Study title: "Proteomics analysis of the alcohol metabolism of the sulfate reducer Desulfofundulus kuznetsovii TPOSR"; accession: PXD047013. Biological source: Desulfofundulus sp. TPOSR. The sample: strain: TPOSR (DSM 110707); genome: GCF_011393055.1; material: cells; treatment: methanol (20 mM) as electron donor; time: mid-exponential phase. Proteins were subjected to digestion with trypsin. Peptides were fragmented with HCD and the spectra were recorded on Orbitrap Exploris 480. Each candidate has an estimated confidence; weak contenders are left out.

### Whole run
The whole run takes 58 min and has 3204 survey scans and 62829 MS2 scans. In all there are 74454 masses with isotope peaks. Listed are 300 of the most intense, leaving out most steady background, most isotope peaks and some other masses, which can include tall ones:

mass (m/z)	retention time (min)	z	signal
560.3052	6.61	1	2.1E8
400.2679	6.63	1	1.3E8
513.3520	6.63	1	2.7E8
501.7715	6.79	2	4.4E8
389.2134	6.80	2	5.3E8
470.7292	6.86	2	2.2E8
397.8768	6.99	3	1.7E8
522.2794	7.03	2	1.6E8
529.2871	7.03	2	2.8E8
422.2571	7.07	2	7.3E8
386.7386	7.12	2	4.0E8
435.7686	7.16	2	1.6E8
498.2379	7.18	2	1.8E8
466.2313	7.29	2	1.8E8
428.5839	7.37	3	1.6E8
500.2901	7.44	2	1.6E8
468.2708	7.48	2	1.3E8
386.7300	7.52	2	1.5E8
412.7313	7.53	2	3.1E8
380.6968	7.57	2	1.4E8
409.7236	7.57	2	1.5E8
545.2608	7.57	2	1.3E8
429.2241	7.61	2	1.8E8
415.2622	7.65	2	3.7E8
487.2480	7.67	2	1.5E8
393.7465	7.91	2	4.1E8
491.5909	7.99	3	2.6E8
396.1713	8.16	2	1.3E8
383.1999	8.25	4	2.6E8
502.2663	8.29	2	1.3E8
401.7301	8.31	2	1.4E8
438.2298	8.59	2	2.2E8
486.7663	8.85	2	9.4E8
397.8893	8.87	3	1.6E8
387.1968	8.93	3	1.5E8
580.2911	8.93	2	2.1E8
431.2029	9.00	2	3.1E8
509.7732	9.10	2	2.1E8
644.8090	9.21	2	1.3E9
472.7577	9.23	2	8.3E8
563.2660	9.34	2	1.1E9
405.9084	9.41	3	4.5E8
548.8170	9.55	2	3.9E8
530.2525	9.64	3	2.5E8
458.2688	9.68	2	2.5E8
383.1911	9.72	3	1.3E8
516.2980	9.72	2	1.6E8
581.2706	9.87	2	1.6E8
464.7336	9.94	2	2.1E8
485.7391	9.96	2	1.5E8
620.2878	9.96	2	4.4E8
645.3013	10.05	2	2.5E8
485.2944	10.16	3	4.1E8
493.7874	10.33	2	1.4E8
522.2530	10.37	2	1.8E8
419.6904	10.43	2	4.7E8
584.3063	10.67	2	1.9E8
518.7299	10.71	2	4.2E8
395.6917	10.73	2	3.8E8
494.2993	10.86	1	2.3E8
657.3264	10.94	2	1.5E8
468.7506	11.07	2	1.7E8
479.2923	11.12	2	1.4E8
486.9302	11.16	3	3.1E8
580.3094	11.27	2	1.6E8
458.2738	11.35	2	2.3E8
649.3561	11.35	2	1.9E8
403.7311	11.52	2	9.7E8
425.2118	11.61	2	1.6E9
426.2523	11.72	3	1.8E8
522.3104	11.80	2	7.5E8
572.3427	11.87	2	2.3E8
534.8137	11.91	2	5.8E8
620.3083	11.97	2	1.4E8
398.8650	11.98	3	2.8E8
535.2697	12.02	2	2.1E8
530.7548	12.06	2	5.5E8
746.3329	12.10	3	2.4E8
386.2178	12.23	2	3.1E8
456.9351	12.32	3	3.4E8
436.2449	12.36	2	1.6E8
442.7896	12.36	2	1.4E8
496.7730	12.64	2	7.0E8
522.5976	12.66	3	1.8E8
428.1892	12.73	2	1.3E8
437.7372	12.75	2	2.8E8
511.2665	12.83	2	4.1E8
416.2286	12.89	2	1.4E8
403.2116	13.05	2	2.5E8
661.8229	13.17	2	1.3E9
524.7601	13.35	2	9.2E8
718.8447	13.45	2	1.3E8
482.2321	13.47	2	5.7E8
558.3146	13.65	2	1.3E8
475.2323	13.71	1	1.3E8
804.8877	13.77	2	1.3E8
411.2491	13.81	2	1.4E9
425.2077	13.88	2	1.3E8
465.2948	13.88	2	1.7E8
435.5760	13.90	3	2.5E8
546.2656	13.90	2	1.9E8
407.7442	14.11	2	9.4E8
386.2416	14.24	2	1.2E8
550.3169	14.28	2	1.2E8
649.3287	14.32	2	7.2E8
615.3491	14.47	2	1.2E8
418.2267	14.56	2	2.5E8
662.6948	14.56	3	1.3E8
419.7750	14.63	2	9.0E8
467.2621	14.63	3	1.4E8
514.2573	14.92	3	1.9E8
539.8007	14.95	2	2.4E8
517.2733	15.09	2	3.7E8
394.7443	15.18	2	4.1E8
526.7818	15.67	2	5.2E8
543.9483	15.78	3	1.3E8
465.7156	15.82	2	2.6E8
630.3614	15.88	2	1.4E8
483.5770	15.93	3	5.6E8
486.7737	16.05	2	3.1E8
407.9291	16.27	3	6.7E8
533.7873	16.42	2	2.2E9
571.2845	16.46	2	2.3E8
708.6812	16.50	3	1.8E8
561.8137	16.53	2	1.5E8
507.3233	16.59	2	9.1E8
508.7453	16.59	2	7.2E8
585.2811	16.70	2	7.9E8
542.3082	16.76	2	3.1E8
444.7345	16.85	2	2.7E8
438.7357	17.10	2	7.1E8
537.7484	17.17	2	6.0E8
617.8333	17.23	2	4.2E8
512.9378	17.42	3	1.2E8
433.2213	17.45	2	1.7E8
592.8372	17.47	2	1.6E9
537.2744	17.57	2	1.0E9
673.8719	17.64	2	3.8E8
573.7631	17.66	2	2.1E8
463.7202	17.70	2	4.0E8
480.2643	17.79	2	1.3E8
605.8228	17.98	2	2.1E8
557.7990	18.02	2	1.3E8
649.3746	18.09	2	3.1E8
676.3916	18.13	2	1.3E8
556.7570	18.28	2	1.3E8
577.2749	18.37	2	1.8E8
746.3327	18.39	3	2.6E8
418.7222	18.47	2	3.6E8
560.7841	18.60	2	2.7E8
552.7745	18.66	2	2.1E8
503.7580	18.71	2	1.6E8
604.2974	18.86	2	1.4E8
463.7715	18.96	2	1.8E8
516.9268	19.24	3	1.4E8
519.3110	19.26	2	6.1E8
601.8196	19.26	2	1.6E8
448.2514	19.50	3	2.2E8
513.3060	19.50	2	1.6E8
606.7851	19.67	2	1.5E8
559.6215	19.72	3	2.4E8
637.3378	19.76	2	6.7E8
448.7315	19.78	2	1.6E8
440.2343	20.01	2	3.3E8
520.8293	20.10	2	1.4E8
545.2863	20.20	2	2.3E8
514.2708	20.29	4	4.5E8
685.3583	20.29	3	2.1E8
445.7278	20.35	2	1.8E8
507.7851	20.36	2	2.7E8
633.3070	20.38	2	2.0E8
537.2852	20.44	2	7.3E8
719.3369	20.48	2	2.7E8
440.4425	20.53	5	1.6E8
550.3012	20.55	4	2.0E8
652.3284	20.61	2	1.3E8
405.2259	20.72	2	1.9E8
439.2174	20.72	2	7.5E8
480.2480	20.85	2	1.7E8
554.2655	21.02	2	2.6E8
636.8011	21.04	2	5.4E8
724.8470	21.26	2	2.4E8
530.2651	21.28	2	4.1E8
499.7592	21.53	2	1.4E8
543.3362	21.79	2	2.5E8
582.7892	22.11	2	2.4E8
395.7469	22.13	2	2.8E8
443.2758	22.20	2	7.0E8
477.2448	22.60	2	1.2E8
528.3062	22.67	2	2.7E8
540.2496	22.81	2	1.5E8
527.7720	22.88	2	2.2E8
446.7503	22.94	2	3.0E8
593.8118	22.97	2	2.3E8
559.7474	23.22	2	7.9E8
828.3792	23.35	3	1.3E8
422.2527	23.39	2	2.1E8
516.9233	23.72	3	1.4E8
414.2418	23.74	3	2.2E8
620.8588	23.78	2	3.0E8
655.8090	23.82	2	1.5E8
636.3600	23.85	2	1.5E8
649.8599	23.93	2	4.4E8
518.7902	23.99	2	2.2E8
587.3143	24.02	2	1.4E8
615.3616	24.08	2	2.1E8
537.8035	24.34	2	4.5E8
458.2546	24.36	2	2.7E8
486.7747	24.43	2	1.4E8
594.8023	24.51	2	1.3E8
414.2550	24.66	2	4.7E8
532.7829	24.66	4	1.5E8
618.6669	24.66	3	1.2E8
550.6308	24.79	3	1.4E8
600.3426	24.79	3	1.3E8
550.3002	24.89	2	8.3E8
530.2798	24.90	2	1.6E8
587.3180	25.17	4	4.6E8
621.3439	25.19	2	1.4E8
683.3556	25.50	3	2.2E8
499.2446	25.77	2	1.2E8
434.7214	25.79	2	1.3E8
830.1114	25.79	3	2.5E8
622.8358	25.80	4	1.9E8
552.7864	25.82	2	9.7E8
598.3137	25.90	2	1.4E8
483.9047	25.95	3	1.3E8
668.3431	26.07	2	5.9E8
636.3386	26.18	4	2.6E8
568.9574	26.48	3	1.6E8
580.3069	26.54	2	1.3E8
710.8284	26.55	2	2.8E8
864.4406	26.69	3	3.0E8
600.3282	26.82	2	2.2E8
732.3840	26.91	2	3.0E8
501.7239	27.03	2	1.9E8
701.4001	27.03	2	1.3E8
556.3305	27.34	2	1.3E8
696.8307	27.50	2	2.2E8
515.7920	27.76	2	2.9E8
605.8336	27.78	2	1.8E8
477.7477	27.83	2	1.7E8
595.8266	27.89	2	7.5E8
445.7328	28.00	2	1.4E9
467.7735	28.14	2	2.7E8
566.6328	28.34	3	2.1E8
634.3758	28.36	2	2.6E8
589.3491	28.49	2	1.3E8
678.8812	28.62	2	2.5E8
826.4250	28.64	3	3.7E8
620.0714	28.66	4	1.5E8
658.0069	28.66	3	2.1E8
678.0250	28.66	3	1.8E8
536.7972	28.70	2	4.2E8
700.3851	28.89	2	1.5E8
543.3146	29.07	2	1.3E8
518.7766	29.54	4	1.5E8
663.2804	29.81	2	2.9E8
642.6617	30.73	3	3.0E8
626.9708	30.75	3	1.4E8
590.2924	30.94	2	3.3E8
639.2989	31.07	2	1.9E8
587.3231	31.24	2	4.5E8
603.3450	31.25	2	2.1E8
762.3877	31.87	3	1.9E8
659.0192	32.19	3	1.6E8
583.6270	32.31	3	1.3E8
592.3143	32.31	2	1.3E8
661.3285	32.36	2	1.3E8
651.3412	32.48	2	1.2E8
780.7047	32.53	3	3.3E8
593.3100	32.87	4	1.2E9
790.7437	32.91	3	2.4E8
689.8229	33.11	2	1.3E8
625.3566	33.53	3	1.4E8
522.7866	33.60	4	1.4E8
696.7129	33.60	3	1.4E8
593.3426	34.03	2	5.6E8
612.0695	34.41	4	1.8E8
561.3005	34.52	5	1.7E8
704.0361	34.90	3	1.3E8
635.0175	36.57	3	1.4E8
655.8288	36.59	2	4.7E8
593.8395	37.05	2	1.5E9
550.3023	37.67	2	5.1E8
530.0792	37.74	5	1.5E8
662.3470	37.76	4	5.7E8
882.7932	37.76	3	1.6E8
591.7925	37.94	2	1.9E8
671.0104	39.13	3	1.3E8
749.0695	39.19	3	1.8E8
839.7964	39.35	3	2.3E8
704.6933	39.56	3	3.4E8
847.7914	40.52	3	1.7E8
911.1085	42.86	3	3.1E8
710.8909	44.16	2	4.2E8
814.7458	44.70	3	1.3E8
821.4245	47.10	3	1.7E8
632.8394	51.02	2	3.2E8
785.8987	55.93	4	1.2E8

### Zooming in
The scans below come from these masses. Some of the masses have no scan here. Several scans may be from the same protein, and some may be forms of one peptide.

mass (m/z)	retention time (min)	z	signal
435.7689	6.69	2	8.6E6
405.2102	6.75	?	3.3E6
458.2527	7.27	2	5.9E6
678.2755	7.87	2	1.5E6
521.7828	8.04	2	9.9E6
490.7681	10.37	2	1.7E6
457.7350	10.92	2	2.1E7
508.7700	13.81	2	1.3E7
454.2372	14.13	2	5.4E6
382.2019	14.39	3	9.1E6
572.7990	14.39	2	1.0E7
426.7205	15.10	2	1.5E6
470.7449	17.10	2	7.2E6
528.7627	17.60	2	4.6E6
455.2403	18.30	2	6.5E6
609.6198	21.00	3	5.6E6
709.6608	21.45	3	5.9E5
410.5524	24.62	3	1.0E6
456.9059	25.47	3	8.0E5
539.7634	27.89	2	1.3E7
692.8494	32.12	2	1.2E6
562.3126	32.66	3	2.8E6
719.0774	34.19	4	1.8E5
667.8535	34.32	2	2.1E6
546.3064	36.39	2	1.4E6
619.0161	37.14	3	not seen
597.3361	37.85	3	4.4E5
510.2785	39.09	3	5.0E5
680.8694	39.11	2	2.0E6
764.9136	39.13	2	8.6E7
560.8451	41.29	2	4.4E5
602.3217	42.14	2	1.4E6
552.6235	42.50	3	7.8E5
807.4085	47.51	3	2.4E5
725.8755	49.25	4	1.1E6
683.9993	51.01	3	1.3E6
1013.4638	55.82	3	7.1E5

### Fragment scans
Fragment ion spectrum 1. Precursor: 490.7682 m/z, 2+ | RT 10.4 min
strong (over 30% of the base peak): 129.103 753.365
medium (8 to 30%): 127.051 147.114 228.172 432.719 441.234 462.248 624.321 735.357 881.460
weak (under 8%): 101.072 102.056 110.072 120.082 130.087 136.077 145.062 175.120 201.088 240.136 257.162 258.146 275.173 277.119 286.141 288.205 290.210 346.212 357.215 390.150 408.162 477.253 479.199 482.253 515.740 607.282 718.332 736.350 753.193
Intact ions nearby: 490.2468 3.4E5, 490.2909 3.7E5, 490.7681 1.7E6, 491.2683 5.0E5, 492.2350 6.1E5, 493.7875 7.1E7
Candidate sequences:
- VKEFMAQK, probability 0.99
Protein: Nicotinamidase/pyrazinamidase (SAMN02745219_00961, A0A1M6DL03, Desulfofundulus thermosubterraneus)
Matched peaks: y1 at 147.114, y2 at 275.173, y3 at 346.212, y4 at 477.253, y5 at 624.321, y6 at 753.365, y7 at 881.460, y7 2+ at 441.234, b2 at 228.172, b3 at 357.215, y1-H2O at 129.103, y1-NH3 at 130.087, y2-H2O at 257.162, y2-NH3 at 258.146, y6-H2O at 735.357, y7-NH3 2+ at 432.719, p-NH3 2+ at 482.253, int EF at 277.119, int EFM-H2O at 390.150, int EFM at 408.162, int EFMA at 479.199, imm Q at 101.072, imm E at 102.056, imm F at 120.082

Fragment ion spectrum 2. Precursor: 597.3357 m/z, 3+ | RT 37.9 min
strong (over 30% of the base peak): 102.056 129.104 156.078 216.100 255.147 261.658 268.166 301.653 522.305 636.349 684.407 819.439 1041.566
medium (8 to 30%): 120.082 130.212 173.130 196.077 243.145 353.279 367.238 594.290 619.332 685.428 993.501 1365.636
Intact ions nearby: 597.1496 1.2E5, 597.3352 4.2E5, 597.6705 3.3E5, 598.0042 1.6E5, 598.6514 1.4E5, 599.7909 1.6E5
Candidate sequences:
- TNLNKILEDLNPAVVH, probability 0.99
Protein: Nicotinamidase/pyrazinamidase (SAMN02745219_00961, A0A1M6DL03, Desulfofundulus thermosubterraneus)
Matched peaks: y1 at 156.078, y2 at 255.147, y5 at 522.305, y5 2+ at 261.658, y6 at 636.349, y9 at 993.501, b2 at 216.100, b6 at 684.407, b9 at 1041.566, y6-NH3 at 619.332, int PAV at 268.166, int PAVV at 367.238, imm E at 102.056

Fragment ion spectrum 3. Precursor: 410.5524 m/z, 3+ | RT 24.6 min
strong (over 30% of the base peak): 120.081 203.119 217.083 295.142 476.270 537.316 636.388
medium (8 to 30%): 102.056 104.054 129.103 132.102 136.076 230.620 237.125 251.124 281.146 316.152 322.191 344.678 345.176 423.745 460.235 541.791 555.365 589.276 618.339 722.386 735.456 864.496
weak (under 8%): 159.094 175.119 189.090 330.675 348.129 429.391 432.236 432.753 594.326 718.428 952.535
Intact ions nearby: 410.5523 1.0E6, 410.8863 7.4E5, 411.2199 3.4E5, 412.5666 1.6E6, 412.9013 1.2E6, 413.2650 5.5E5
Candidate sequences:
- FMSEVVSKFR, probability 0.99
Protein: Fe-S oxidoreductase (SAMN02745219_02671, A0A1M6JQL7, Desulfofundulus thermosubterraneus)
Matched peaks: y1 at 175.119, y2 at 322.191, y4 at 537.316, y5 at 636.388, y6 at 735.456, y7 at 864.496, y7 2+ at 432.753, y8 2+ at 476.270, y9 2+ at 541.791, y6-NH3 at 718.428, y7-H2O 2+ at 423.745, a2 at 251.124, int SE at 217.083, int SEV at 316.152, imm E at 102.056, imm M at 104.054, imm F at 120.081

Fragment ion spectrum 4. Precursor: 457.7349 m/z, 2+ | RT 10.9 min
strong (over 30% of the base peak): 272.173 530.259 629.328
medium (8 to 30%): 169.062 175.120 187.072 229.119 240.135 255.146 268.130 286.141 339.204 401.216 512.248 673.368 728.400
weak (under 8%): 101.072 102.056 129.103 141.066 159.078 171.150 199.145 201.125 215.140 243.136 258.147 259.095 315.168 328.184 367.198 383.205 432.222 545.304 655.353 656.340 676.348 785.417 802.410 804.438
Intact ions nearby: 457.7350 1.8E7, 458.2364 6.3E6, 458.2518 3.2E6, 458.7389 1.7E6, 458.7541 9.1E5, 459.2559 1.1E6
Candidate sequences:
- EGVVEEPR, probability 0.99
Protein: Fe-S oxidoreductase (SAMN02745219_02671, A0A1M6JQL7, Desulfofundulus thermosubterraneus)
Matched peaks: y1 at 175.120, y2 at 272.173, y3 at 401.216, y4 at 530.259, y5 at 629.328, y5 2+ at 315.168, y6 at 728.400, y7 at 785.417, b2 at 187.072, b3 at 286.141, y2-NH3 at 255.146, y3-H2O at 383.205, y4-H2O at 512.248, b2-H2O at 169.062, b3-H2O at 268.130, b4-H2O at 367.198, a1 at 102.056, a2 at 159.078, a3 at 258.147, int VV-CO at 171.150, int VV at 199.145, int VE-CO at 201.125, int VE at 229.119, int EE at 259.095

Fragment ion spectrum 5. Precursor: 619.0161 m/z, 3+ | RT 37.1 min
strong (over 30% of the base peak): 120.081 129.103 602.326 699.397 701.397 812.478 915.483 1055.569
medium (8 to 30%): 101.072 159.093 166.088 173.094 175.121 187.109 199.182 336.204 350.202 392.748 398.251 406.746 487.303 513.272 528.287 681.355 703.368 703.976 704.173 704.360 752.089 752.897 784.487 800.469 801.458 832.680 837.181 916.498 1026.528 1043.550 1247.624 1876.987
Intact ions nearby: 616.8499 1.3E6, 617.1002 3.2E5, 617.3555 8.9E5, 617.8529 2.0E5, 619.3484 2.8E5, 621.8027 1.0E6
Candidate sequences:
- GLRAPGFLQDVVDAQIR, probability 0.99
Protein: Fe-S oxidoreductase (SAMN02745219_02671, A0A1M6JQL7, Desulfofundulus thermosubterraneus)
Matched peaks: y1 at 175.121, y4 at 487.303, y5 at 602.326, y6 at 701.397, y7 at 800.469, y8 at 915.483, y9 at 1043.550, b4 at 398.251, b7 at 699.397, b7 2+ at 350.202, b8 at 812.478, b8 2+ at 406.746, b10 at 1055.569, b10 2+ at 528.287, y9-NH3 at 1026.528, y9-H2O 2+ at 513.272, a8 at 784.487, imm Q at 101.072, imm F at 120.081

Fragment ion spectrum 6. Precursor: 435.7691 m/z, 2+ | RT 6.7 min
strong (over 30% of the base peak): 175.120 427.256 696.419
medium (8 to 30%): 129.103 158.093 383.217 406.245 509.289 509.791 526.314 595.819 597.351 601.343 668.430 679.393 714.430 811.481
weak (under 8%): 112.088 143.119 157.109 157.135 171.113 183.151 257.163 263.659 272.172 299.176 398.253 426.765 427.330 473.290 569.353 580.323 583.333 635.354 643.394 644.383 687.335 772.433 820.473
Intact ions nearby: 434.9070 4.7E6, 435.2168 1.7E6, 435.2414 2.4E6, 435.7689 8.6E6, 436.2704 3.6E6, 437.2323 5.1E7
Candidate sequences:
- RLQQAVR, probability 0.98
Protein: Tetratricopeptide repeat-containing protein (SAMN02745219_01512, A0A1M6FQ53, Desulfofundulus thermosubterraneus)
Matched peaks: y1 at 175.120, y4 at 473.290, y5 at 601.343, y6 at 714.430, b3 at 398.253, b4 at 526.314, b4 2+ at 263.659, b5 at 597.351, b5 2+ at 299.176, b6 at 696.419, y1-H2O at 157.109, y1-NH3 at 158.093, y2-NH3 at 257.163, b4-NH3 at 509.289, b5-NH3 at 580.323, b6-NH3 at 679.393, a5 at 569.353, p-H2O 2+ at 426.765, p-NH3 2+ at 427.256, int AV-CO at 143.119, int AV at 171.113, imm R-NH3 at 112.088

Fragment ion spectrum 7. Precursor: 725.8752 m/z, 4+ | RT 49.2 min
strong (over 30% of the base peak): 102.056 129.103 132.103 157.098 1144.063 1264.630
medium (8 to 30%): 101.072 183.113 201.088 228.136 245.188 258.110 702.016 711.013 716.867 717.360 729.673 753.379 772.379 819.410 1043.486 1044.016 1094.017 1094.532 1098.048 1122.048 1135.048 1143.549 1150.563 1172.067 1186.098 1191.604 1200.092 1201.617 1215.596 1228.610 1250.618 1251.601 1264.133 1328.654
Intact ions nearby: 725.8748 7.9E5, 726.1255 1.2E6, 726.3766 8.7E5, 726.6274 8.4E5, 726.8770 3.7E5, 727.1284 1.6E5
Candidate sequences:
- GVASFDEEAHRWALKQMETVLGAEII, probability 0.90
Protein: Nicotinamidase/pyrazinamidase (SAMN02745219_00961, A0A1M6DL03, Desulfofundulus thermosubterraneus)
Matched peaks: y1 at 132.103, y2 at 245.188, b2 at 157.098, b3 at 228.136, b18 2+ at 1043.486, b19 2+ at 1094.017, b19 3+ at 729.673, b20 2+ at 1143.549, b21 2+ at 1200.092, b22 2+ at 1228.610, b22 3+ at 819.410, b23 2+ at 1264.133, b24 2+ at 1328.654, b20-NH3 2+ at 1135.048, b21-NH3 2+ at 1191.604, a2 at 129.103, int EA at 201.088, int GAE at 258.110, imm Q at 101.072, imm E at 102.056, b23 2+ iso1 at 1264.630

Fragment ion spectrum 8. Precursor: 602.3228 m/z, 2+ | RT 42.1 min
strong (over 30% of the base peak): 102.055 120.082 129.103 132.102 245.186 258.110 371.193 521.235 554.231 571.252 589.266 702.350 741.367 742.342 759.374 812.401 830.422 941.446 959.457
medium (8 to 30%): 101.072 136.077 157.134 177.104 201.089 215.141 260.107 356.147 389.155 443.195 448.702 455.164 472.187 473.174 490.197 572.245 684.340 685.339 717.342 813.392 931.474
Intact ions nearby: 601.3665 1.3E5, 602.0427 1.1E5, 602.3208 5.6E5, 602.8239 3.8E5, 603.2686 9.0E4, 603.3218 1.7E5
Candidate sequences:
- QMETVLGAEII, probability 0.99
Protein: Nicotinamidase/pyrazinamidase (SAMN02745219_00961, A0A1M6DL03, Desulfofundulus thermosubterraneus)
Matched peaks: y1 at 132.102, y2 at 245.186, b2 at 260.107, b3 at 389.155, b4 at 490.197, b5 at 589.266, b6 at 702.350, b7 at 759.374, b8 at 830.422, b9 at 959.457, b4-H2O at 472.187, b4-NH3 at 473.174, b5-H2O at 571.252, b5-NH3 at 572.245, b6-H2O at 684.340, b7-H2O at 741.367, b7-NH3 at 742.342, b8-H2O at 812.401, b8-NH3 at 813.392, b9-H2O at 941.446, a1 at 101.072, int AE at 201.089, int GAE at 258.110, int LGAE at 371.193, imm E at 102.055

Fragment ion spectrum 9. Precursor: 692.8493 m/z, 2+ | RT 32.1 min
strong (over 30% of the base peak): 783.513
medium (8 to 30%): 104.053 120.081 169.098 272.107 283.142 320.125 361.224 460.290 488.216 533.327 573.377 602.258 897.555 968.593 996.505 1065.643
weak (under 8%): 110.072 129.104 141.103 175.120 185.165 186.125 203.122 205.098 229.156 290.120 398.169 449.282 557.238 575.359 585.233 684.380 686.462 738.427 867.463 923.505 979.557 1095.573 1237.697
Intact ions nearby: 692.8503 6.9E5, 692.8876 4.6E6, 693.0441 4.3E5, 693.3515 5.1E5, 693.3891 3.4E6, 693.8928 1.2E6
Candidate sequences:
- ASMVEEYPFAIK, probability 0.90
Protein: Nicotinamidase/pyrazinamidase (SAMN02745219_00961, A0A1M6DL03, Desulfofundulus thermosubterraneus)
Matched peaks: y5 at 575.359, y6 at 738.427, y7 at 867.463, y8 at 996.505, y9 at 1095.573, b3 at 290.120, y1-H2O at 129.104, b3-H2O at 272.107, imm M at 104.053, imm F at 120.081

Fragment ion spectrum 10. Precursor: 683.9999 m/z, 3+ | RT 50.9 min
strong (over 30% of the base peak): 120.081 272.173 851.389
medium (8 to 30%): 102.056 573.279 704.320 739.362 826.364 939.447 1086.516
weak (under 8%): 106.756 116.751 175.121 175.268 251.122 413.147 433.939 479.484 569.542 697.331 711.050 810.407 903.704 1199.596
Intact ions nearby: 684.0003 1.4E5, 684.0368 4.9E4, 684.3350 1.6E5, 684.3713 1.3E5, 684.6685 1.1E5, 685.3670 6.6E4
Candidate sequences:
- IPVDQEGAEFLFMWDPR, probability 0.99
Protein: Fe-S oxidoreductase (SAMN02745219_02671, A0A1M6JQL7, Desulfofundulus thermosubterraneus)
Matched peaks: y1 at 175.121, y2 at 272.173, y4 at 573.279, y5 at 704.320, y6 at 851.389, b7 at 739.362, b8 at 810.407, b9 at 939.447, b10 at 1086.516, b11 at 1199.596, imm E at 102.056, imm F at 120.081

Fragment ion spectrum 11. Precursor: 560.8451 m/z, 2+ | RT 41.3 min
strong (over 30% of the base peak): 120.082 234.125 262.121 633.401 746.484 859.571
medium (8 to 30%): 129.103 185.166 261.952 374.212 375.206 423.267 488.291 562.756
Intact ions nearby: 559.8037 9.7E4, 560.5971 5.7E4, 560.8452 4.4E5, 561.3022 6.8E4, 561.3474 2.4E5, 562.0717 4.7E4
Candidate sequences:
- NFILPIYLK, probability 0.99
Protein: Trehalose synthase (ADP-glucose) (SAMN02745219_00154, A0A1M6AI09, Desulfofundulus thermosubterraneus)
Matched peaks: y3 at 423.267, y5 at 633.401, y6 at 746.484, y7 at 859.571, b2 at 262.121, b3 at 375.206, b4 at 488.291, y1-H2O at 129.103, a2 at 234.125, int PIY at 374.212, imm F at 120.082

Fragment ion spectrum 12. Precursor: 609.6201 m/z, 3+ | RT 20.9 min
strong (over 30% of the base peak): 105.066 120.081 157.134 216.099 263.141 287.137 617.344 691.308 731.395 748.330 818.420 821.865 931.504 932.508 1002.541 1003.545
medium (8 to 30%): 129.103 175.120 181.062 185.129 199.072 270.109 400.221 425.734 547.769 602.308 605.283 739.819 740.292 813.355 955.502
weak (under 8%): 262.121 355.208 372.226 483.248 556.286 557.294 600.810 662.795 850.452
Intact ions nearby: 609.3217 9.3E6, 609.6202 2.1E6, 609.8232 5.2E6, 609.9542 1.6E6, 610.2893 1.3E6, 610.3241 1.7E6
Candidate sequences:
- ALFNGDDEDSTTMVRR, probability 0.99
Protein: Fe-S oxidoreductase (SAMN02745219_02671, A0A1M6JQL7, Desulfofundulus thermosubterraneus)
Matched peaks: y1 at 175.120, y7 2+ at 425.734, y8 2+ at 483.248, y9 2+ at 547.769, y10 2+ at 605.283, y11 2+ at 662.795, y12 2+ at 691.308, y13 2+ at 748.330, y14 2+ at 821.865, b2 at 185.129, y13-NH3 2+ at 739.819, y14-NH3 2+ at 813.355, a2 at 157.134, imm F at 120.081

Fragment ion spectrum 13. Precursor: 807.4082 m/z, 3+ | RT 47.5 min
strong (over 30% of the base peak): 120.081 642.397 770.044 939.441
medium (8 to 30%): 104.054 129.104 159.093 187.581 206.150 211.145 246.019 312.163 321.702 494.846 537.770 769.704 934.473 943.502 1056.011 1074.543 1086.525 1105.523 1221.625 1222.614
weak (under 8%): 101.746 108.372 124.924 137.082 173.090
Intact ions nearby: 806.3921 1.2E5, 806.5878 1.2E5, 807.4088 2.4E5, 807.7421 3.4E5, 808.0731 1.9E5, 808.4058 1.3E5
Against scan 10, this peptide measures about 370.22 Da heavier. The peaks in common include scan 10's b9 and b10. Moved by the same mass: that scan's y2 to 642.397 (y5 here), y4 to 943.502 (y7 here), y5 to 1074.543 (y8 here), y6 to 1221.625 (y9 here).
Candidate sequences:
- IPVDQEGAEFLFMWDPREIK, probability 0.90
Protein: Fe-S oxidoreductase (SAMN02745219_02671, A0A1M6JQL7, Desulfofundulus thermosubterraneus)
Matched peaks: y5 at 642.397, y5 2+ at 321.702, y7 at 943.502, y8 at 1074.543, y8 2+ at 537.770, y9 at 1221.625, y15 2+ at 934.473, y17 2+ at 1056.011, y18 2+ at 1105.523, b2 at 211.145, b9 at 939.441, b10 at 1086.525, y1-H2O at 129.104, imm M at 104.054, imm F at 120.081, imm W at 159.093

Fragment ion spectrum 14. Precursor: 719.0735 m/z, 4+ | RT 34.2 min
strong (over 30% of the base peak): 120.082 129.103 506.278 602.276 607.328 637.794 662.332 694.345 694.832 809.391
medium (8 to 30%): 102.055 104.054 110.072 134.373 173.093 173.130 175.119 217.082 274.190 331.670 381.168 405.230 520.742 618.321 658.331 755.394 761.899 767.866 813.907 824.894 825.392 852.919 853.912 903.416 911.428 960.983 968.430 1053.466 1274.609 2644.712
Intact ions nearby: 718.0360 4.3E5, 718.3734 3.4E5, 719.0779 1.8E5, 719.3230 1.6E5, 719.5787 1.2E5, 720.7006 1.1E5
Candidate sequences:
- SRWWDATHYALFNGDDEDSTTMVR, probability 0.99
Protein: Fe-S oxidoreductase (SAMN02745219_02671, A0A1M6JQL7, Desulfofundulus thermosubterraneus)
Matched peaks: y1 at 175.119, y2 at 274.190, y3 at 405.230, y4 at 506.278, y5 at 607.328, y7 at 809.391, y9 at 1053.466, b7 at 903.416, b8 2+ at 520.742, b9 2+ at 602.276, b10 2+ at 637.794, b11 2+ at 694.345, b12 2+ at 767.866, b13 2+ at 824.894, b16 2+ at 968.430, int AT at 173.093, imm E at 102.055, imm M at 104.054, imm H at 110.072, imm F at 120.082, b13 2+ iso1 at 825.392

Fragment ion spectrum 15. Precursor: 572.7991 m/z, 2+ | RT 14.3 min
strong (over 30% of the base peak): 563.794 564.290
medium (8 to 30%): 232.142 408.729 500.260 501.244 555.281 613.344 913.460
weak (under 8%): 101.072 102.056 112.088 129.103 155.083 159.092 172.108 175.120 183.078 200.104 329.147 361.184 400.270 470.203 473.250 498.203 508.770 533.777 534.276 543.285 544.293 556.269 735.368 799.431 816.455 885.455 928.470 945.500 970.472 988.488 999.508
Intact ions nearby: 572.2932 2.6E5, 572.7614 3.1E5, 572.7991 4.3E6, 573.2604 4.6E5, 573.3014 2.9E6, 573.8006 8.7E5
Candidate sequences:
- QAEWIREGR, probability 0.99
Protein: Fe-S oxidoreductase (SAMN02745219_02671, A0A1M6JQL7, Desulfofundulus thermosubterraneus)
Matched peaks: y1 at 175.120, y2 at 232.142, y3 at 361.184, y6 at 816.455, y6 2+ at 408.729, y7 at 945.500, y7 2+ at 473.250, y8 2+ at 508.770, b2 at 200.104, b3 at 329.147, b7 at 913.460, b8 at 970.472, y4-NH3 at 500.260, y5-NH3 at 613.344, y6-NH3 at 799.431, y7-NH3 at 928.470, y8-NH3 at 999.508, b2-NH3 at 183.078, b4-NH3 at 498.203, a1 at 101.072, a2 at 172.108, p-H2O 2+ at 563.794, p-NH3 2+ at 564.290, imm E at 102.056, imm R-NH3 at 112.088, imm W at 159.092

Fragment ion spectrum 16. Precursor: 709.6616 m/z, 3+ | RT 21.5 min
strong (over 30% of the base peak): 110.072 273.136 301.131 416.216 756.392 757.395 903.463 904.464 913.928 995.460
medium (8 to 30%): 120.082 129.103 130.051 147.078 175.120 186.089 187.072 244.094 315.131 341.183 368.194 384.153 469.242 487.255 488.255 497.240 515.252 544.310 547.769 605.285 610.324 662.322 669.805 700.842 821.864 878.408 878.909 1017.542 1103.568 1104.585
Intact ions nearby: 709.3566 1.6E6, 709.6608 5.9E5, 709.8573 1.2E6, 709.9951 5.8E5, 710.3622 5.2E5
Compared with scan 12, this peptide measures about 300.12 Da heavier. The peaks in common include scan 12's y1, y9 2+, y10 2+ and y14 2+.
Candidate sequences:
- HYALFNGDDEDSTTMVRR, probability 0.90
Protein: Fe-S oxidoreductase (SAMN02745219_02671, A0A1M6JQL7, Desulfofundulus thermosubterraneus)
Matched peaks: y1 at 175.120, y9 2+ at 547.769, y10 2+ at 605.285, y14 2+ at 821.864, y15 2+ at 878.408, y16 2+ at 913.928, y17 2+ at 995.460, b2 at 301.131, y4-NH3 at 544.310, a2 at 273.136, imm H at 110.072, imm F at 120.082, y15 2+ iso1 at 878.909

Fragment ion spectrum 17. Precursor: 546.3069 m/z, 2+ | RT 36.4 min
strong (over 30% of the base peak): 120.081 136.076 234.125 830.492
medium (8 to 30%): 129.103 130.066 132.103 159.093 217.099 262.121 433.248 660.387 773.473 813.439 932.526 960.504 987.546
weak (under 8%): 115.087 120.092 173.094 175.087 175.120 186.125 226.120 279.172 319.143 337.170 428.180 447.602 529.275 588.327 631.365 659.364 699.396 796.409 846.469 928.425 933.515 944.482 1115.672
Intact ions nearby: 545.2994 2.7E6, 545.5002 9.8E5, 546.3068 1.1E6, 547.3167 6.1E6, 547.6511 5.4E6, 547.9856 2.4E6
Candidate sequences:
- NFGLRAPGFL, probability 0.99
Protein: Fe-S oxidoreductase (SAMN02745219_02671, A0A1M6JQL7, Desulfofundulus thermosubterraneus)
Matched peaks: y1 at 132.103, y2 at 279.172, y4 at 433.248, y6 at 660.387, y7 at 773.473, y8 at 830.492, b2 at 262.121, b3 at 319.143, b5 at 588.327, b6 at 659.364, b8 at 813.439, b9 at 960.504, b8-NH3 at 796.409, a2 at 234.125, int APG at 226.120, imm F at 120.081

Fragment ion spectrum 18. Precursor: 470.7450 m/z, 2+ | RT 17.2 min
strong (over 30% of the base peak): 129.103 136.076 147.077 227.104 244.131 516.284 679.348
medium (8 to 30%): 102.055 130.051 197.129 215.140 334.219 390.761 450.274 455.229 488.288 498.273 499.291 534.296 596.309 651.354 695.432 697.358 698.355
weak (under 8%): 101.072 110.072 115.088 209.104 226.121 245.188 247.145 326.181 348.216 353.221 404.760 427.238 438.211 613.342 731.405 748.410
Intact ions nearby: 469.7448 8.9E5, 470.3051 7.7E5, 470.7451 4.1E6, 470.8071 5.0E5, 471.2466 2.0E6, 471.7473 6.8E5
Candidate sequences:
- EIKYYPQ, probability 0.95
Protein: Fe-S oxidoreductase (SAMN02745219_02671, A0A1M6JQL7, Desulfofundulus thermosubterraneus)
Matched peaks: y1 at 147.077, y2 at 244.131, y5 at 698.355, b4 at 534.296, b5 at 697.358, y1-NH3 at 130.051, y2-H2O at 226.121, y2-NH3 at 227.104, b3-H2O at 353.221, b4-H2O at 516.284, b5-H2O at 679.348, a1 at 102.055, a2 at 215.140, int KYY at 455.229, imm Q at 101.072, imm Y at 136.076

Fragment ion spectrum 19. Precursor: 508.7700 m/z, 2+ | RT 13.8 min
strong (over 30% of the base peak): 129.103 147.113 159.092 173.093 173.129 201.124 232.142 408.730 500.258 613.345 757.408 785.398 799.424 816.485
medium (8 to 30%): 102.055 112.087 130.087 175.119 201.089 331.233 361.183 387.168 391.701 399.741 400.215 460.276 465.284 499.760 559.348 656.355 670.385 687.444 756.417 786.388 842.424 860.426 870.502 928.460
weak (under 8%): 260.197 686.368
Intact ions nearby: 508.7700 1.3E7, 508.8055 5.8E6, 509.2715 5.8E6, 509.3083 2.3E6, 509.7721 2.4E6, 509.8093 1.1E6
Against scan 15, the neutral mass is about 128.06 Da lighter. Shared peaks include scan 15's y1, y2, y3 and y6 2+. Shifted by that mass: scan 15's b3 to 201.089 (b2 here), b7 to 785.398 (b6 here), b8 to 842.424 (b7 here).
Candidate sequences:
- AEWIREGR, probability 0.99
Protein: Fe-S oxidoreductase (SAMN02745219_02671, A0A1M6JQL7, Desulfofundulus thermosubterraneus)
Matched peaks: y1 at 175.119, y2 at 232.142, y3 at 361.183, y6 2+ at 408.730, b2 at 201.089, b3 at 387.168, b4 at 500.258, b5 at 656.355, b6 at 785.398, b7 at 842.424, y5-NH3 at 613.345, y6-NH3 at 799.424, y6-NH3 2+ at 400.215, y7-NH3 at 928.460, a2 at 173.093, a6 at 757.408, p-H2O 2+ at 499.760, imm E at 102.055, imm R-NH3 at 112.087, imm W at 159.092

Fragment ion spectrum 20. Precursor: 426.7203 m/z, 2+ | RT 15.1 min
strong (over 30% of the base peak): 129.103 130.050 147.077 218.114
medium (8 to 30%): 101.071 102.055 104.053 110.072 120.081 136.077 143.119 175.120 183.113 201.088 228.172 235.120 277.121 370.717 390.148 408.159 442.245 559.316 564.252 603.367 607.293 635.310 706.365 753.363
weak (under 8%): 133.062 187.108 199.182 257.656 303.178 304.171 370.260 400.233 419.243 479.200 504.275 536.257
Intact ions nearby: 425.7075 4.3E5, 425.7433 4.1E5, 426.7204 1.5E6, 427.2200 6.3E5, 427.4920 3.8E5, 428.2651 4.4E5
Compared with scan 1, the neutral mass is about 128.10 Da lighter. The peaks in common include that scan's b2. Moved by the same mass: that scan's y2 to 147.077 (y1 here), y3 to 218.114 (y2 here), y7 to 753.363 (y6 here).
Candidate sequences:
- VKEFMAQ, probability 0.98
Protein: Nicotinamidase/pyrazinamidase (SAMN02745219_00961, A0A1M6DL03, Desulfofundulus thermosubterraneus)
Matched peaks: y1 at 147.077, y2 at 218.114, y6 at 753.363, b2 at 228.172, b6 at 706.365, y1-NH3 at 130.050, y2-NH3 at 201.088, y4-NH3 at 479.200, int EF at 277.121, int EFM-H2O at 390.148, int EFM at 408.159, int KEFM at 536.257, imm Q at 101.071, imm E at 102.055, imm M at 104.053, imm F at 120.081

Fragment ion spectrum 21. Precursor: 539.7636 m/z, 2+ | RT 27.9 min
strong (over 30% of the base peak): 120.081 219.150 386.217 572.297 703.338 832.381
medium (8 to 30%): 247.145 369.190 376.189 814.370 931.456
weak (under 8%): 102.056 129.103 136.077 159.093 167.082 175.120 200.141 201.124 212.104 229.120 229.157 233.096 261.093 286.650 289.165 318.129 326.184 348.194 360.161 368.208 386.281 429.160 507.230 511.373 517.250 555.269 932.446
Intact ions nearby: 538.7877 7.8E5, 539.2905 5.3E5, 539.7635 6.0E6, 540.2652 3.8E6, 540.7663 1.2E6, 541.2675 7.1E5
Candidate sequences:
- FVEMWPNR, probability 0.99
Protein: Fe-S oxidoreductase (SAMN02745219_02671, A0A1M6JQL7, Desulfofundulus thermosubterraneus)
Matched peaks: y1 at 175.120, y2 at 289.165, y3 at 386.217, y4 at 572.297, y4 2+ at 286.650, y5 at 703.338, y6 at 832.381, y7 at 931.456, b2 at 247.145, b3 at 376.189, b4 at 507.230, y3-H2O at 368.208, y3-NH3 at 369.190, y4-NH3 at 555.269, y6-H2O at 814.370, a2 at 219.150, a3 at 348.194, int VE-CO at 201.124, int PN at 212.104, int VE at 229.120, int EM-CO at 233.096, int EM at 261.093, int MW at 318.129, int VEM at 360.161, imm E at 102.056, imm F at 120.081, imm W at 159.093

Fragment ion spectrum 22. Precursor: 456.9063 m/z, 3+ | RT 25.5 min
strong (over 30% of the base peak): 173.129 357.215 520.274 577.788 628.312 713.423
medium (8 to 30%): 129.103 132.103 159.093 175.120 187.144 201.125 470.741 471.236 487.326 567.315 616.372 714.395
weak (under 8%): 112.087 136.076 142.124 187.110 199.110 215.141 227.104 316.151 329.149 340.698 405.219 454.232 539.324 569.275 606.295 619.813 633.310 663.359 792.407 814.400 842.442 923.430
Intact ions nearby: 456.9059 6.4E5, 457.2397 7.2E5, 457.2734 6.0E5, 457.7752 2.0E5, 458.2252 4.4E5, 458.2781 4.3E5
Candidate sequences:
- ITDVMEYVSRR, probability 0.99
Protein: Polymerase beta nucleotidyltransferase domain-containing protein (GFC01_03400, A0A6N7IMW2, Desulfofundulus thermobenzoicus)
Matched peaks: y1 at 175.120, y5 2+ at 340.698, y6 2+ at 405.219, y7 2+ at 470.741, y8 2+ at 520.274, y9 2+ at 577.788, y10 2+ at 628.312, b2 at 215.141, y5-NH3 at 663.359, y6-NH3 at 792.407, y9-NH3 2+ at 569.275, a2 at 187.144, int VS at 187.110, int TDV at 316.151, imm R-NH3 at 112.087, imm Y at 136.076

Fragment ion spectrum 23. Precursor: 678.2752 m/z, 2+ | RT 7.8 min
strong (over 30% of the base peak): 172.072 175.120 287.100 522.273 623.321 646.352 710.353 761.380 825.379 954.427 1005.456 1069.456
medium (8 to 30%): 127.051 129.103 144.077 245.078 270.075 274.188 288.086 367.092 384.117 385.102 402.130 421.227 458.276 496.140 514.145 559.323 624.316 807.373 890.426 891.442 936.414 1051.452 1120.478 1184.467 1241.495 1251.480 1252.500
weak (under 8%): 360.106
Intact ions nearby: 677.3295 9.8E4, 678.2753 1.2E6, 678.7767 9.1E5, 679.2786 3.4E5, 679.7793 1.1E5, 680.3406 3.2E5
Candidate sequences:
- NGDDEDSTTM[Oxidation]VR, probability 0.99
Protein: Fe-S oxidoreductase (SAMN02745219_02671, A0A1M6JQL7, Desulfofundulus thermosubterraneus)
Matched peaks: y1 at 175.120, y2 at 274.188, y3 at 421.227, y4 at 522.273, y5 at 623.321, y6 at 710.353, y7 at 825.379, y8 at 954.427, y9 at 1069.456, y10 at 1184.467, y11 at 1241.495, b2 at 172.072, b3 at 287.100, b4 at 402.130, y4-CH4SO at 458.276, y5-CH4SO at 559.323, y6-CH4SO at 646.352, y7-CH4SO at 761.380, y7-H2O at 807.373, y8-CH4SO at 890.426, y8-H2O at 936.414, y9-CH4SO at 1005.456, y9-H2O at 1051.452, y10-CH4SO at 1120.478, b3-NH3 at 270.075, b4-H2O at 384.117, b4-NH3 at 385.102, b5-NH3 at 514.145, a2 at 144.077, int DE at 245.078, int GDD at 288.086, int DDE at 360.106

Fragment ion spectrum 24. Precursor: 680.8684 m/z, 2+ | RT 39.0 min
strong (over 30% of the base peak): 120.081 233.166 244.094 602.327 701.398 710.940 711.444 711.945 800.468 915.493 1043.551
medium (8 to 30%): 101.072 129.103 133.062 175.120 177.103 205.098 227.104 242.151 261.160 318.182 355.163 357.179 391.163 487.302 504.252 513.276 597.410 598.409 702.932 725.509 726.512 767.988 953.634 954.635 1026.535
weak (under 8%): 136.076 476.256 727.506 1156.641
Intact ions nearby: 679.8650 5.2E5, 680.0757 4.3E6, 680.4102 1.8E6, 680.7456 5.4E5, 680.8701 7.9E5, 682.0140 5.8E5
Relative to scan 5, the neutral mass is about 494.30 Da lighter. Recurring here: that scan's y1, y4, y5, y6, y7, y8 and y9. Shifted by that mass: that scan's b7 to 205.098 (b2 here), b8 to 318.182 (b3 here).
Candidate sequences:
- GFLQDVVDAQIR, probability 0.99
Protein: Fe-S oxidoreductase (SAMN02745219_02671, A0A1M6JQL7, Desulfofundulus thermosubterraneus)
Matched peaks: y1 at 175.120, y4 at 487.302, y5 at 602.327, y6 at 701.398, y7 at 800.468, y8 at 915.493, y9 at 1043.551, y10 at 1156.641, b2 at 205.098, b3 at 318.182, y9-NH3 at 1026.535, y9-H2O 2+ at 513.276, a2 at 177.103, int FL-CO at 233.166, int LQ at 242.151, int QD at 244.094, int FL at 261.160, int LQD at 357.179, int FLQD at 504.252, imm Q at 101.072, imm F at 120.081

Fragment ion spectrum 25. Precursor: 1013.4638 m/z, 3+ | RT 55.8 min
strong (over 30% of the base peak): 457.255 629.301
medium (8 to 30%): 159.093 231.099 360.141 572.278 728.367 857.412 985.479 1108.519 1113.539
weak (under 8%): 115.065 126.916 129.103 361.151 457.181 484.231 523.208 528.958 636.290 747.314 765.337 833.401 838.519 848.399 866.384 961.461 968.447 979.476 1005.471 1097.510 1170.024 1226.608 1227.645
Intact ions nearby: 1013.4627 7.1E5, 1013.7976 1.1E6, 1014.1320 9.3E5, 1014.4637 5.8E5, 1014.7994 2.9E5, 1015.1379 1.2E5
Candidate sequences:
- TEEYLETLEWMEEELQQEVGDPNAR, probability 0.99
Protein: Fe-S oxidoreductase (SAMN02745219_02671, A0A1M6JQL7, Desulfofundulus thermosubterraneus)
Matched peaks: y4 at 457.255, y5 at 572.278, y6 at 629.301, y7 at 728.367, y8 at 857.412, y9 at 985.479, y10 at 1113.539, y11 at 1226.608, b2 at 231.099, b3 at 360.141, b4 at 523.208, b5 at 636.290, b6 at 765.337, b7 at 866.384, b8 at 979.476, b9 at 1108.519, y9-NH3 at 968.447, y9-H2O 2+ at 484.231, b6-H2O at 747.314, b8-H2O at 961.461, imm W at 159.093

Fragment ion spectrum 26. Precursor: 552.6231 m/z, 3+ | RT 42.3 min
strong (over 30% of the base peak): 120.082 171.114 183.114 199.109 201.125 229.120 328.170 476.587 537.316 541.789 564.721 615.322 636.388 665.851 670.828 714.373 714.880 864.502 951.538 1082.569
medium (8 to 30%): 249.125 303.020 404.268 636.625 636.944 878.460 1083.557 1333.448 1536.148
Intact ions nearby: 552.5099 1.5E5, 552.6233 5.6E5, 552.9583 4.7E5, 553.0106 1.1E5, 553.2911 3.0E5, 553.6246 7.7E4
Against scan 3, the neutral mass is about 426.21 Da heavier. Recurring here: scan 3's y4, y5, y7 and y9 2+.
Candidate sequences:
- LDPTFMSEVVSKFR, probability 0.99
Protein: Fe-S oxidoreductase (SAMN02745219_02671, A0A1M6JQL7, Desulfofundulus thermosubterraneus)
Matched peaks: y4 at 537.316, y5 at 636.388, y7 at 864.502, y8 at 951.538, y9 at 1082.569, y9 2+ at 541.789, y10 2+ at 615.322, y11 2+ at 665.851, y12 2+ at 714.373, y12 3+ at 476.587, b2 at 229.120, a2 at 201.125, int PT-CO at 171.114, int PT at 199.109, int TF at 249.125, imm F at 120.082, y12 2+ iso1 at 714.880

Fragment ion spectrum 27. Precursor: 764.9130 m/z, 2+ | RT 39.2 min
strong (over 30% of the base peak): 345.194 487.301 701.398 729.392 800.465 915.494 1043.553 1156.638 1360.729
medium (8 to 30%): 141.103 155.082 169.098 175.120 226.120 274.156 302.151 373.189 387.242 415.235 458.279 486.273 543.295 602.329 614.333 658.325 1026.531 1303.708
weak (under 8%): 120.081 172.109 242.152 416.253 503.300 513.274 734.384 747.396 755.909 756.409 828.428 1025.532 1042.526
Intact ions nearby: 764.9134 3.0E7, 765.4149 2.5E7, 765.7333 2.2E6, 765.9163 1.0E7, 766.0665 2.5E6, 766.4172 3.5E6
Relative to scan 24, this peptide measures about 168.09 Da heavier. The two peak together, so the shorter may have broken off the longer in the ion source. The peaks in common include scan 24's y1, y4, y5, y6, y7, y8, y9 and y10. Moved by the same mass: scan 24's b2 to 373.189 (b4 here), b3 to 486.273 (b5 here).
Candidate sequences:
- APGFLQDVVDAQIR, probability 0.99
Protein: Fe-S oxidoreductase (SAMN02745219_02671, A0A1M6JQL7, Desulfofundulus thermosubterraneus)
Matched peaks: y1 at 175.120, y4 at 487.301, y5 at 602.329, y6 at 701.398, y7 at 800.465, y8 at 915.494, y9 at 1043.553, y10 at 1156.638, y11 at 1303.708, y12 at 1360.729, y13 2+ at 729.392, b2 at 169.098, b3 at 226.120, b4 at 373.189, b5 at 486.273, b6 at 614.333, b8 at 828.428, b10 at 1042.526, y9-NH3 at 1026.531, y9-H2O 2+ at 513.274, a2 at 141.103, a4 at 345.194, a5 at 458.279, p-H2O 2+ at 755.909, int PG at 155.082, int LQ at 242.152, int PGF at 302.151, int PGFL at 415.235, int PGFLQ at 543.295, int PGFLQD at 658.325, imm F at 120.081, p-H2O 2+ iso1 at 756.409

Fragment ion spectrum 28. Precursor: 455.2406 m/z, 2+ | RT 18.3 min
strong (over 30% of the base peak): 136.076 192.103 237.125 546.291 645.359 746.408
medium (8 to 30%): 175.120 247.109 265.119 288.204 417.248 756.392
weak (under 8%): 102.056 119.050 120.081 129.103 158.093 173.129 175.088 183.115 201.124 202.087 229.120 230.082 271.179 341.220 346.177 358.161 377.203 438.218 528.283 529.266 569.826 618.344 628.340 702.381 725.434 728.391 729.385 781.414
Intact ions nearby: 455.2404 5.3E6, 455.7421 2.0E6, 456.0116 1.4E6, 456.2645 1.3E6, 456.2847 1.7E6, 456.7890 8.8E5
Candidate sequences:
- YTVEELR, probability 0.99
Protein: Nicotinamidase/pyrazinamidase (SAMN02745219_00961, A0A1M6DL03, Desulfofundulus thermosubterraneus)
Matched peaks: y1 at 175.120, y2 at 288.204, y3 at 417.248, y4 at 546.291, y5 at 645.359, y6 at 746.408, b2 at 265.119, y1-NH3 at 158.093, y2-NH3 at 271.179, y4-H2O at 528.283, y4-NH3 at 529.266, y6-H2O at 728.391, y6-NH3 at 729.385, b2-H2O at 247.109, b3-H2O at 346.177, a2 at 237.125, int TV-CO at 173.129, int TV-H2O at 183.115, int TV at 201.124, int VE at 229.120, int VEE at 358.161, imm E at 102.056, imm Y at 136.076

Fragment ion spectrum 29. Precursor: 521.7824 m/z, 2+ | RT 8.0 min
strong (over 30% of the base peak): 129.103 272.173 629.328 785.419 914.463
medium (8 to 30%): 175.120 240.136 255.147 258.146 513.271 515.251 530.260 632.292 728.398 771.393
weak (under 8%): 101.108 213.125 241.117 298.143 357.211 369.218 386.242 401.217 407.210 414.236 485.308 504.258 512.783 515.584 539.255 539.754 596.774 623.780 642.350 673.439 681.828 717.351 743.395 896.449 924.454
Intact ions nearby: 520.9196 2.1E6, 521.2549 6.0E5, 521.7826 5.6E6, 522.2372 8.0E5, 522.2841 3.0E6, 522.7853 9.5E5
Compared with scan 4, this peptide measures about 128.10 Da heavier. Shared peaks include scan 4's y1, y2, y3, y4, y5, y6 and y7. Moved by the same mass: scan 4's b3 to 414.236 (b4 here).
Candidate sequences:
- KEGVVEEPR, probability 0.99
Protein: Fe-S oxidoreductase (SAMN02745219_02671, A0A1M6JQL7, Desulfofundulus thermosubterraneus)
Matched peaks: y1 at 175.120, y2 at 272.173, y3 at 401.217, y4 at 530.260, y5 at 629.328, y6 at 728.398, y7 at 785.419, y8 at 914.463, b2 at 258.146, b4 at 414.236, b6 at 642.350, b7 at 771.393, y2-NH3 at 255.147, y8-H2O at 896.449, b2-H2O at 240.136, b2-NH3 at 241.117, b3-NH3 at 298.143, a1 at 101.108, a4 at 386.242, a7 at 743.395, p-H2O 2+ at 512.783, p-NH3 2+ at 513.271

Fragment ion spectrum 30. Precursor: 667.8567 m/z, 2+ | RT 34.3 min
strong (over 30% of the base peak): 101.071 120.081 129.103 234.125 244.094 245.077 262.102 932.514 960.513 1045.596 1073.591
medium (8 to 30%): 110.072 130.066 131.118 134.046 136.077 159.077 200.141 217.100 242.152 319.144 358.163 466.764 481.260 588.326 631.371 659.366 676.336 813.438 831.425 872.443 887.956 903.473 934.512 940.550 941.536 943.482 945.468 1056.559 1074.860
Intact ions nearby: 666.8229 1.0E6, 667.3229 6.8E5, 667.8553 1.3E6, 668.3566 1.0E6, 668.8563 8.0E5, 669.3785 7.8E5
Compared with scan 17, the neutral mass is about 243.10 Da heavier. The peaks in common include that scan's b3, b5, b6, b8 and b9. Shifted by that mass: scan 17's y4 to 676.336 (y6 here), y6 to 903.473 (y8 here).
Candidate sequences:
- NFGLRAPGFLQD, probability 0.90
Protein: Fe-S oxidoreductase (SAMN02745219_02671, A0A1M6JQL7, Desulfofundulus thermosubterraneus)
Matched peaks: y1 at 134.046, y2 at 262.102, y6 at 676.336, y8 at 903.473, b3 at 319.144, b5 at 588.326, b6 at 659.366, b8 at 813.438, b9 at 960.513, b10 at 1073.591, y2-H2O at 244.094, y2-NH3 at 245.077, y3-NH3 at 358.163, b9-NH3 at 943.482, b10-NH3 at 1056.559, a2 at 234.125, a6 at 631.371, a9 at 932.514, a10 at 1045.596, int LQ at 242.152, imm Q at 101.071, imm F at 120.081

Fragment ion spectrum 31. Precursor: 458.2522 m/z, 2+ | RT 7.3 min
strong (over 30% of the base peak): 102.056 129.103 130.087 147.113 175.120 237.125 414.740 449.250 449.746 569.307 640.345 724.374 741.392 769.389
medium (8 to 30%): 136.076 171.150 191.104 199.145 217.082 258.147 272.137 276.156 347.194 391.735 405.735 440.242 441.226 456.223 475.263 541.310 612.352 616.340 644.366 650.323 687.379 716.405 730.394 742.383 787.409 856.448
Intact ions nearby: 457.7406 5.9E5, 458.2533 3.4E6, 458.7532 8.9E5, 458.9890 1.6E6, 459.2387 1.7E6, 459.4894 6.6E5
Candidate sequences:
- RDPSLAEK, probability 0.99
Protein: Trehalose synthase (ADP-glucose) (SAMN02745219_00154, A0A1M6AI09, Desulfofundulus thermosubterraneus)
Matched peaks: y1 at 147.113, y2 at 276.156, y3 at 347.194, y6 at 644.366, b2 at 272.137, b4 at 456.223, b5 at 569.307, b6 at 640.345, b7 at 769.389, y1-H2O at 129.103, y1-NH3 at 130.087, y2-H2O at 258.147, a5 at 541.310, a6 at 612.352, a7 at 741.392, imm E at 102.056

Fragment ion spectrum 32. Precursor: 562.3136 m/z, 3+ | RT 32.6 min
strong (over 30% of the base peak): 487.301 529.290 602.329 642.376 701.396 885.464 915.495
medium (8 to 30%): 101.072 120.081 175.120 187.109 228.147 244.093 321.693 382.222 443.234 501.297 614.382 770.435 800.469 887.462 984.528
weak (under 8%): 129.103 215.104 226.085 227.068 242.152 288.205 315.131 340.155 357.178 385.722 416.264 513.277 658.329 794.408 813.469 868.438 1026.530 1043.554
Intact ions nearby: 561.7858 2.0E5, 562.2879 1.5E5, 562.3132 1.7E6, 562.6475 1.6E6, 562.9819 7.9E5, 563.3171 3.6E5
Against scan 27, this peptide measures about 156.11 Da heavier. The peaks in common include scan 27's y1, y4, y5, y6, y7, y8 and y9. Moved by the same mass: scan 27's b3 to 382.222 (b4 here), b4 to 529.290 (b5 here), b5 to 642.376 (b6 here), b6 to 770.435 (b7 here), b8 to 984.528 (b9 here).
Candidate sequences:
- RAPGFLQDVVDAQIR, probability 0.99
Protein: Fe-S oxidoreductase (SAMN02745219_02671, A0A1M6JQL7, Desulfofundulus thermosubterraneus)
Matched peaks: y1 at 175.120, y2 at 288.205, y3 at 416.264, y4 at 487.301, y5 at 602.329, y6 at 701.396, y7 at 800.469, y8 at 915.495, y9 at 1043.554, b2 at 228.147, b4 at 382.222, b5 at 529.290, b6 at 642.376, b6 2+ at 321.693, b7 at 770.435, b7 2+ at 385.722, b8 at 885.464, b8 2+ at 443.234, b9 at 984.528, y9-NH3 at 1026.530, y9-H2O 2+ at 513.277, b8-NH3 at 868.438, a5 at 501.297, a6 at 614.382, int DV-CO at 187.109, int DV at 215.104, int LQ at 242.152, int QD at 244.093, int DAQ at 315.131, int LQD at 357.178, imm Q at 101.072, imm F at 120.081

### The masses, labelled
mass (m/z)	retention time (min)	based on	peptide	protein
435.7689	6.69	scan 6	RLQQAVR	Tetratricopeptide repeat-containing protein (A0A1M6FQ53)
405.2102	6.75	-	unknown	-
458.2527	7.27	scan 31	RDPSLAEK	Trehalose synthase (ADP-glucose) (A0A1M6AI09)
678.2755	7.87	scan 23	NGDDEDSTTM[Oxidation]VR	Fe-S oxidoreductase (A0A1M6JQL7)
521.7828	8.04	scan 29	KEGVVEEPR	Fe-S oxidoreductase (A0A1M6JQL7)
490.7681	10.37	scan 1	VKEFMAQK	Nicotinamidase/pyrazinamidase (A0A1M6DL03)
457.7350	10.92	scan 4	EGVVEEPR	Fe-S oxidoreductase (A0A1M6JQL7)
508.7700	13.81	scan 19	AEWIREGR	Fe-S oxidoreductase (A0A1M6JQL7)
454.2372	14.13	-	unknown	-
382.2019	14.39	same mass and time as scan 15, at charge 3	QAEWIREGR	Fe-S oxidoreductase (A0A1M6JQL7)
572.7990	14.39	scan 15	QAEWIREGR	Fe-S oxidoreductase (A0A1M6JQL7)
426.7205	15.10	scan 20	VKEFMAQ	Nicotinamidase/pyrazinamidase (A0A1M6DL03)
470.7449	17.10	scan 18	EIKYYPQ	Fe-S oxidoreductase (A0A1M6JQL7)
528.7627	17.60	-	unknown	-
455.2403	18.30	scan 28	YTVEELR	Nicotinamidase/pyrazinamidase (A0A1M6DL03)
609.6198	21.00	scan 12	ALFNGDDEDSTTMVRR	Fe-S oxidoreductase (A0A1M6JQL7)
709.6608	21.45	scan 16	HYALFNGDDEDSTTMVRR	Fe-S oxidoreductase (A0A1M6JQL7)
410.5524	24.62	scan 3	FMSEVVSKFR	Fe-S oxidoreductase (A0A1M6JQL7)
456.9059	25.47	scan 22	ITDVMEYVSRR	Polymerase beta nucleotidyltransferase domain-containing protein (A0A6N7IMW2)
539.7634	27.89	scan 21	FVEMWPNR	Fe-S oxidoreductase (A0A1M6JQL7)
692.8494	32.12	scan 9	ASMVEEYPFAIK	Nicotinamidase/pyrazinamidase (A0A1M6DL03)
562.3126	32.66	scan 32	RAPGFLQDVVDAQIR	Fe-S oxidoreductase (A0A1M6JQL7)
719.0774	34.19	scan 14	SRWWDATHYALFNGDDEDSTTMVR	Fe-S oxidoreductase (A0A1M6JQL7)
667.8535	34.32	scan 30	NFGLRAPGFLQD	Fe-S oxidoreductase (A0A1M6JQL7)
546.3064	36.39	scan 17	NFGLRAPGFL	Fe-S oxidoreductase (A0A1M6JQL7)
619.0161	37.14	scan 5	GLRAPGFLQDVVDAQIR	Fe-S oxidoreductase (A0A1M6JQL7)
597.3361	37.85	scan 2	TNLNKILEDLNPAVVH	Nicotinamidase/pyrazinamidase (A0A1M6DL03)
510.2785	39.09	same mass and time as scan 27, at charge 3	APGFLQDVVDAQIR	Fe-S oxidoreductase (A0A1M6JQL7)
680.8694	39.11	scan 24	GFLQDVVDAQIR	Fe-S oxidoreductase (A0A1M6JQL7)
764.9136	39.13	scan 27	APGFLQDVVDAQIR	Fe-S oxidoreductase (A0A1M6JQL7)
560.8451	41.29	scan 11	NFILPIYLK	Trehalose synthase (ADP-glucose) (A0A1M6AI09)
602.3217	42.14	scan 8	QMETVLGAEII	Nicotinamidase/pyrazinamidase (A0A1M6DL03)
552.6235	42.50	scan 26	LDPTFMSEVVSKFR	Fe-S oxidoreductase (A0A1M6JQL7)
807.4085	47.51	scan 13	IPVDQEGAEFLFMWDPREIK	Fe-S oxidoreductase (A0A1M6JQL7)
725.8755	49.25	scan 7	GVASFDEEAHRWALKQMETVLGAEII	Nicotinamidase/pyrazinamidase (A0A1M6DL03)
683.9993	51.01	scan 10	IPVDQEGAEFLFMWDPR	Fe-S oxidoreductase (A0A1M6JQL7)
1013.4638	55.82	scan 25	TEEYLETLEWMEEELQQEVGDPNAR	Fe-S oxidoreductase (A0A1M6JQL7)

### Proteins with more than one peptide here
- Scans 1, 2, 7, 8, 9, 20 and 28: 7 peptides of Nicotinamidase/pyrazinamidase (SAMN02745219_00961, A0A1M6DL03, Desulfofundulus thermosubterraneus). These scans cover residues 39-46, 84-95, 107-122, 134-140 and 152-177 of its 177 residues.
- Scans 3, 4, 5, 10, 12, 13, 14, 15, 16, 17, 18, 19, 21, 23, 24, 25, 26, 27, 29, 30 and 32: 21 peptides of Fe-S oxidoreductase (SAMN02745219_02671, A0A1M6JQL7, Desulfofundulus thermosubterraneus). These scans cover residues 9-22, 106-124, 133-181, 201-225, 272-280, 303-311 and 321-328 of its 417 residues.
- Scans 11 and 31: 2 peptides of Trehalose synthase (ADP-glucose) (SAMN02745219_00154, A0A1M6AI09, Desulfofundulus thermosubterraneus). These scans cover residues 361-368 and 380-388 of its 402 residues.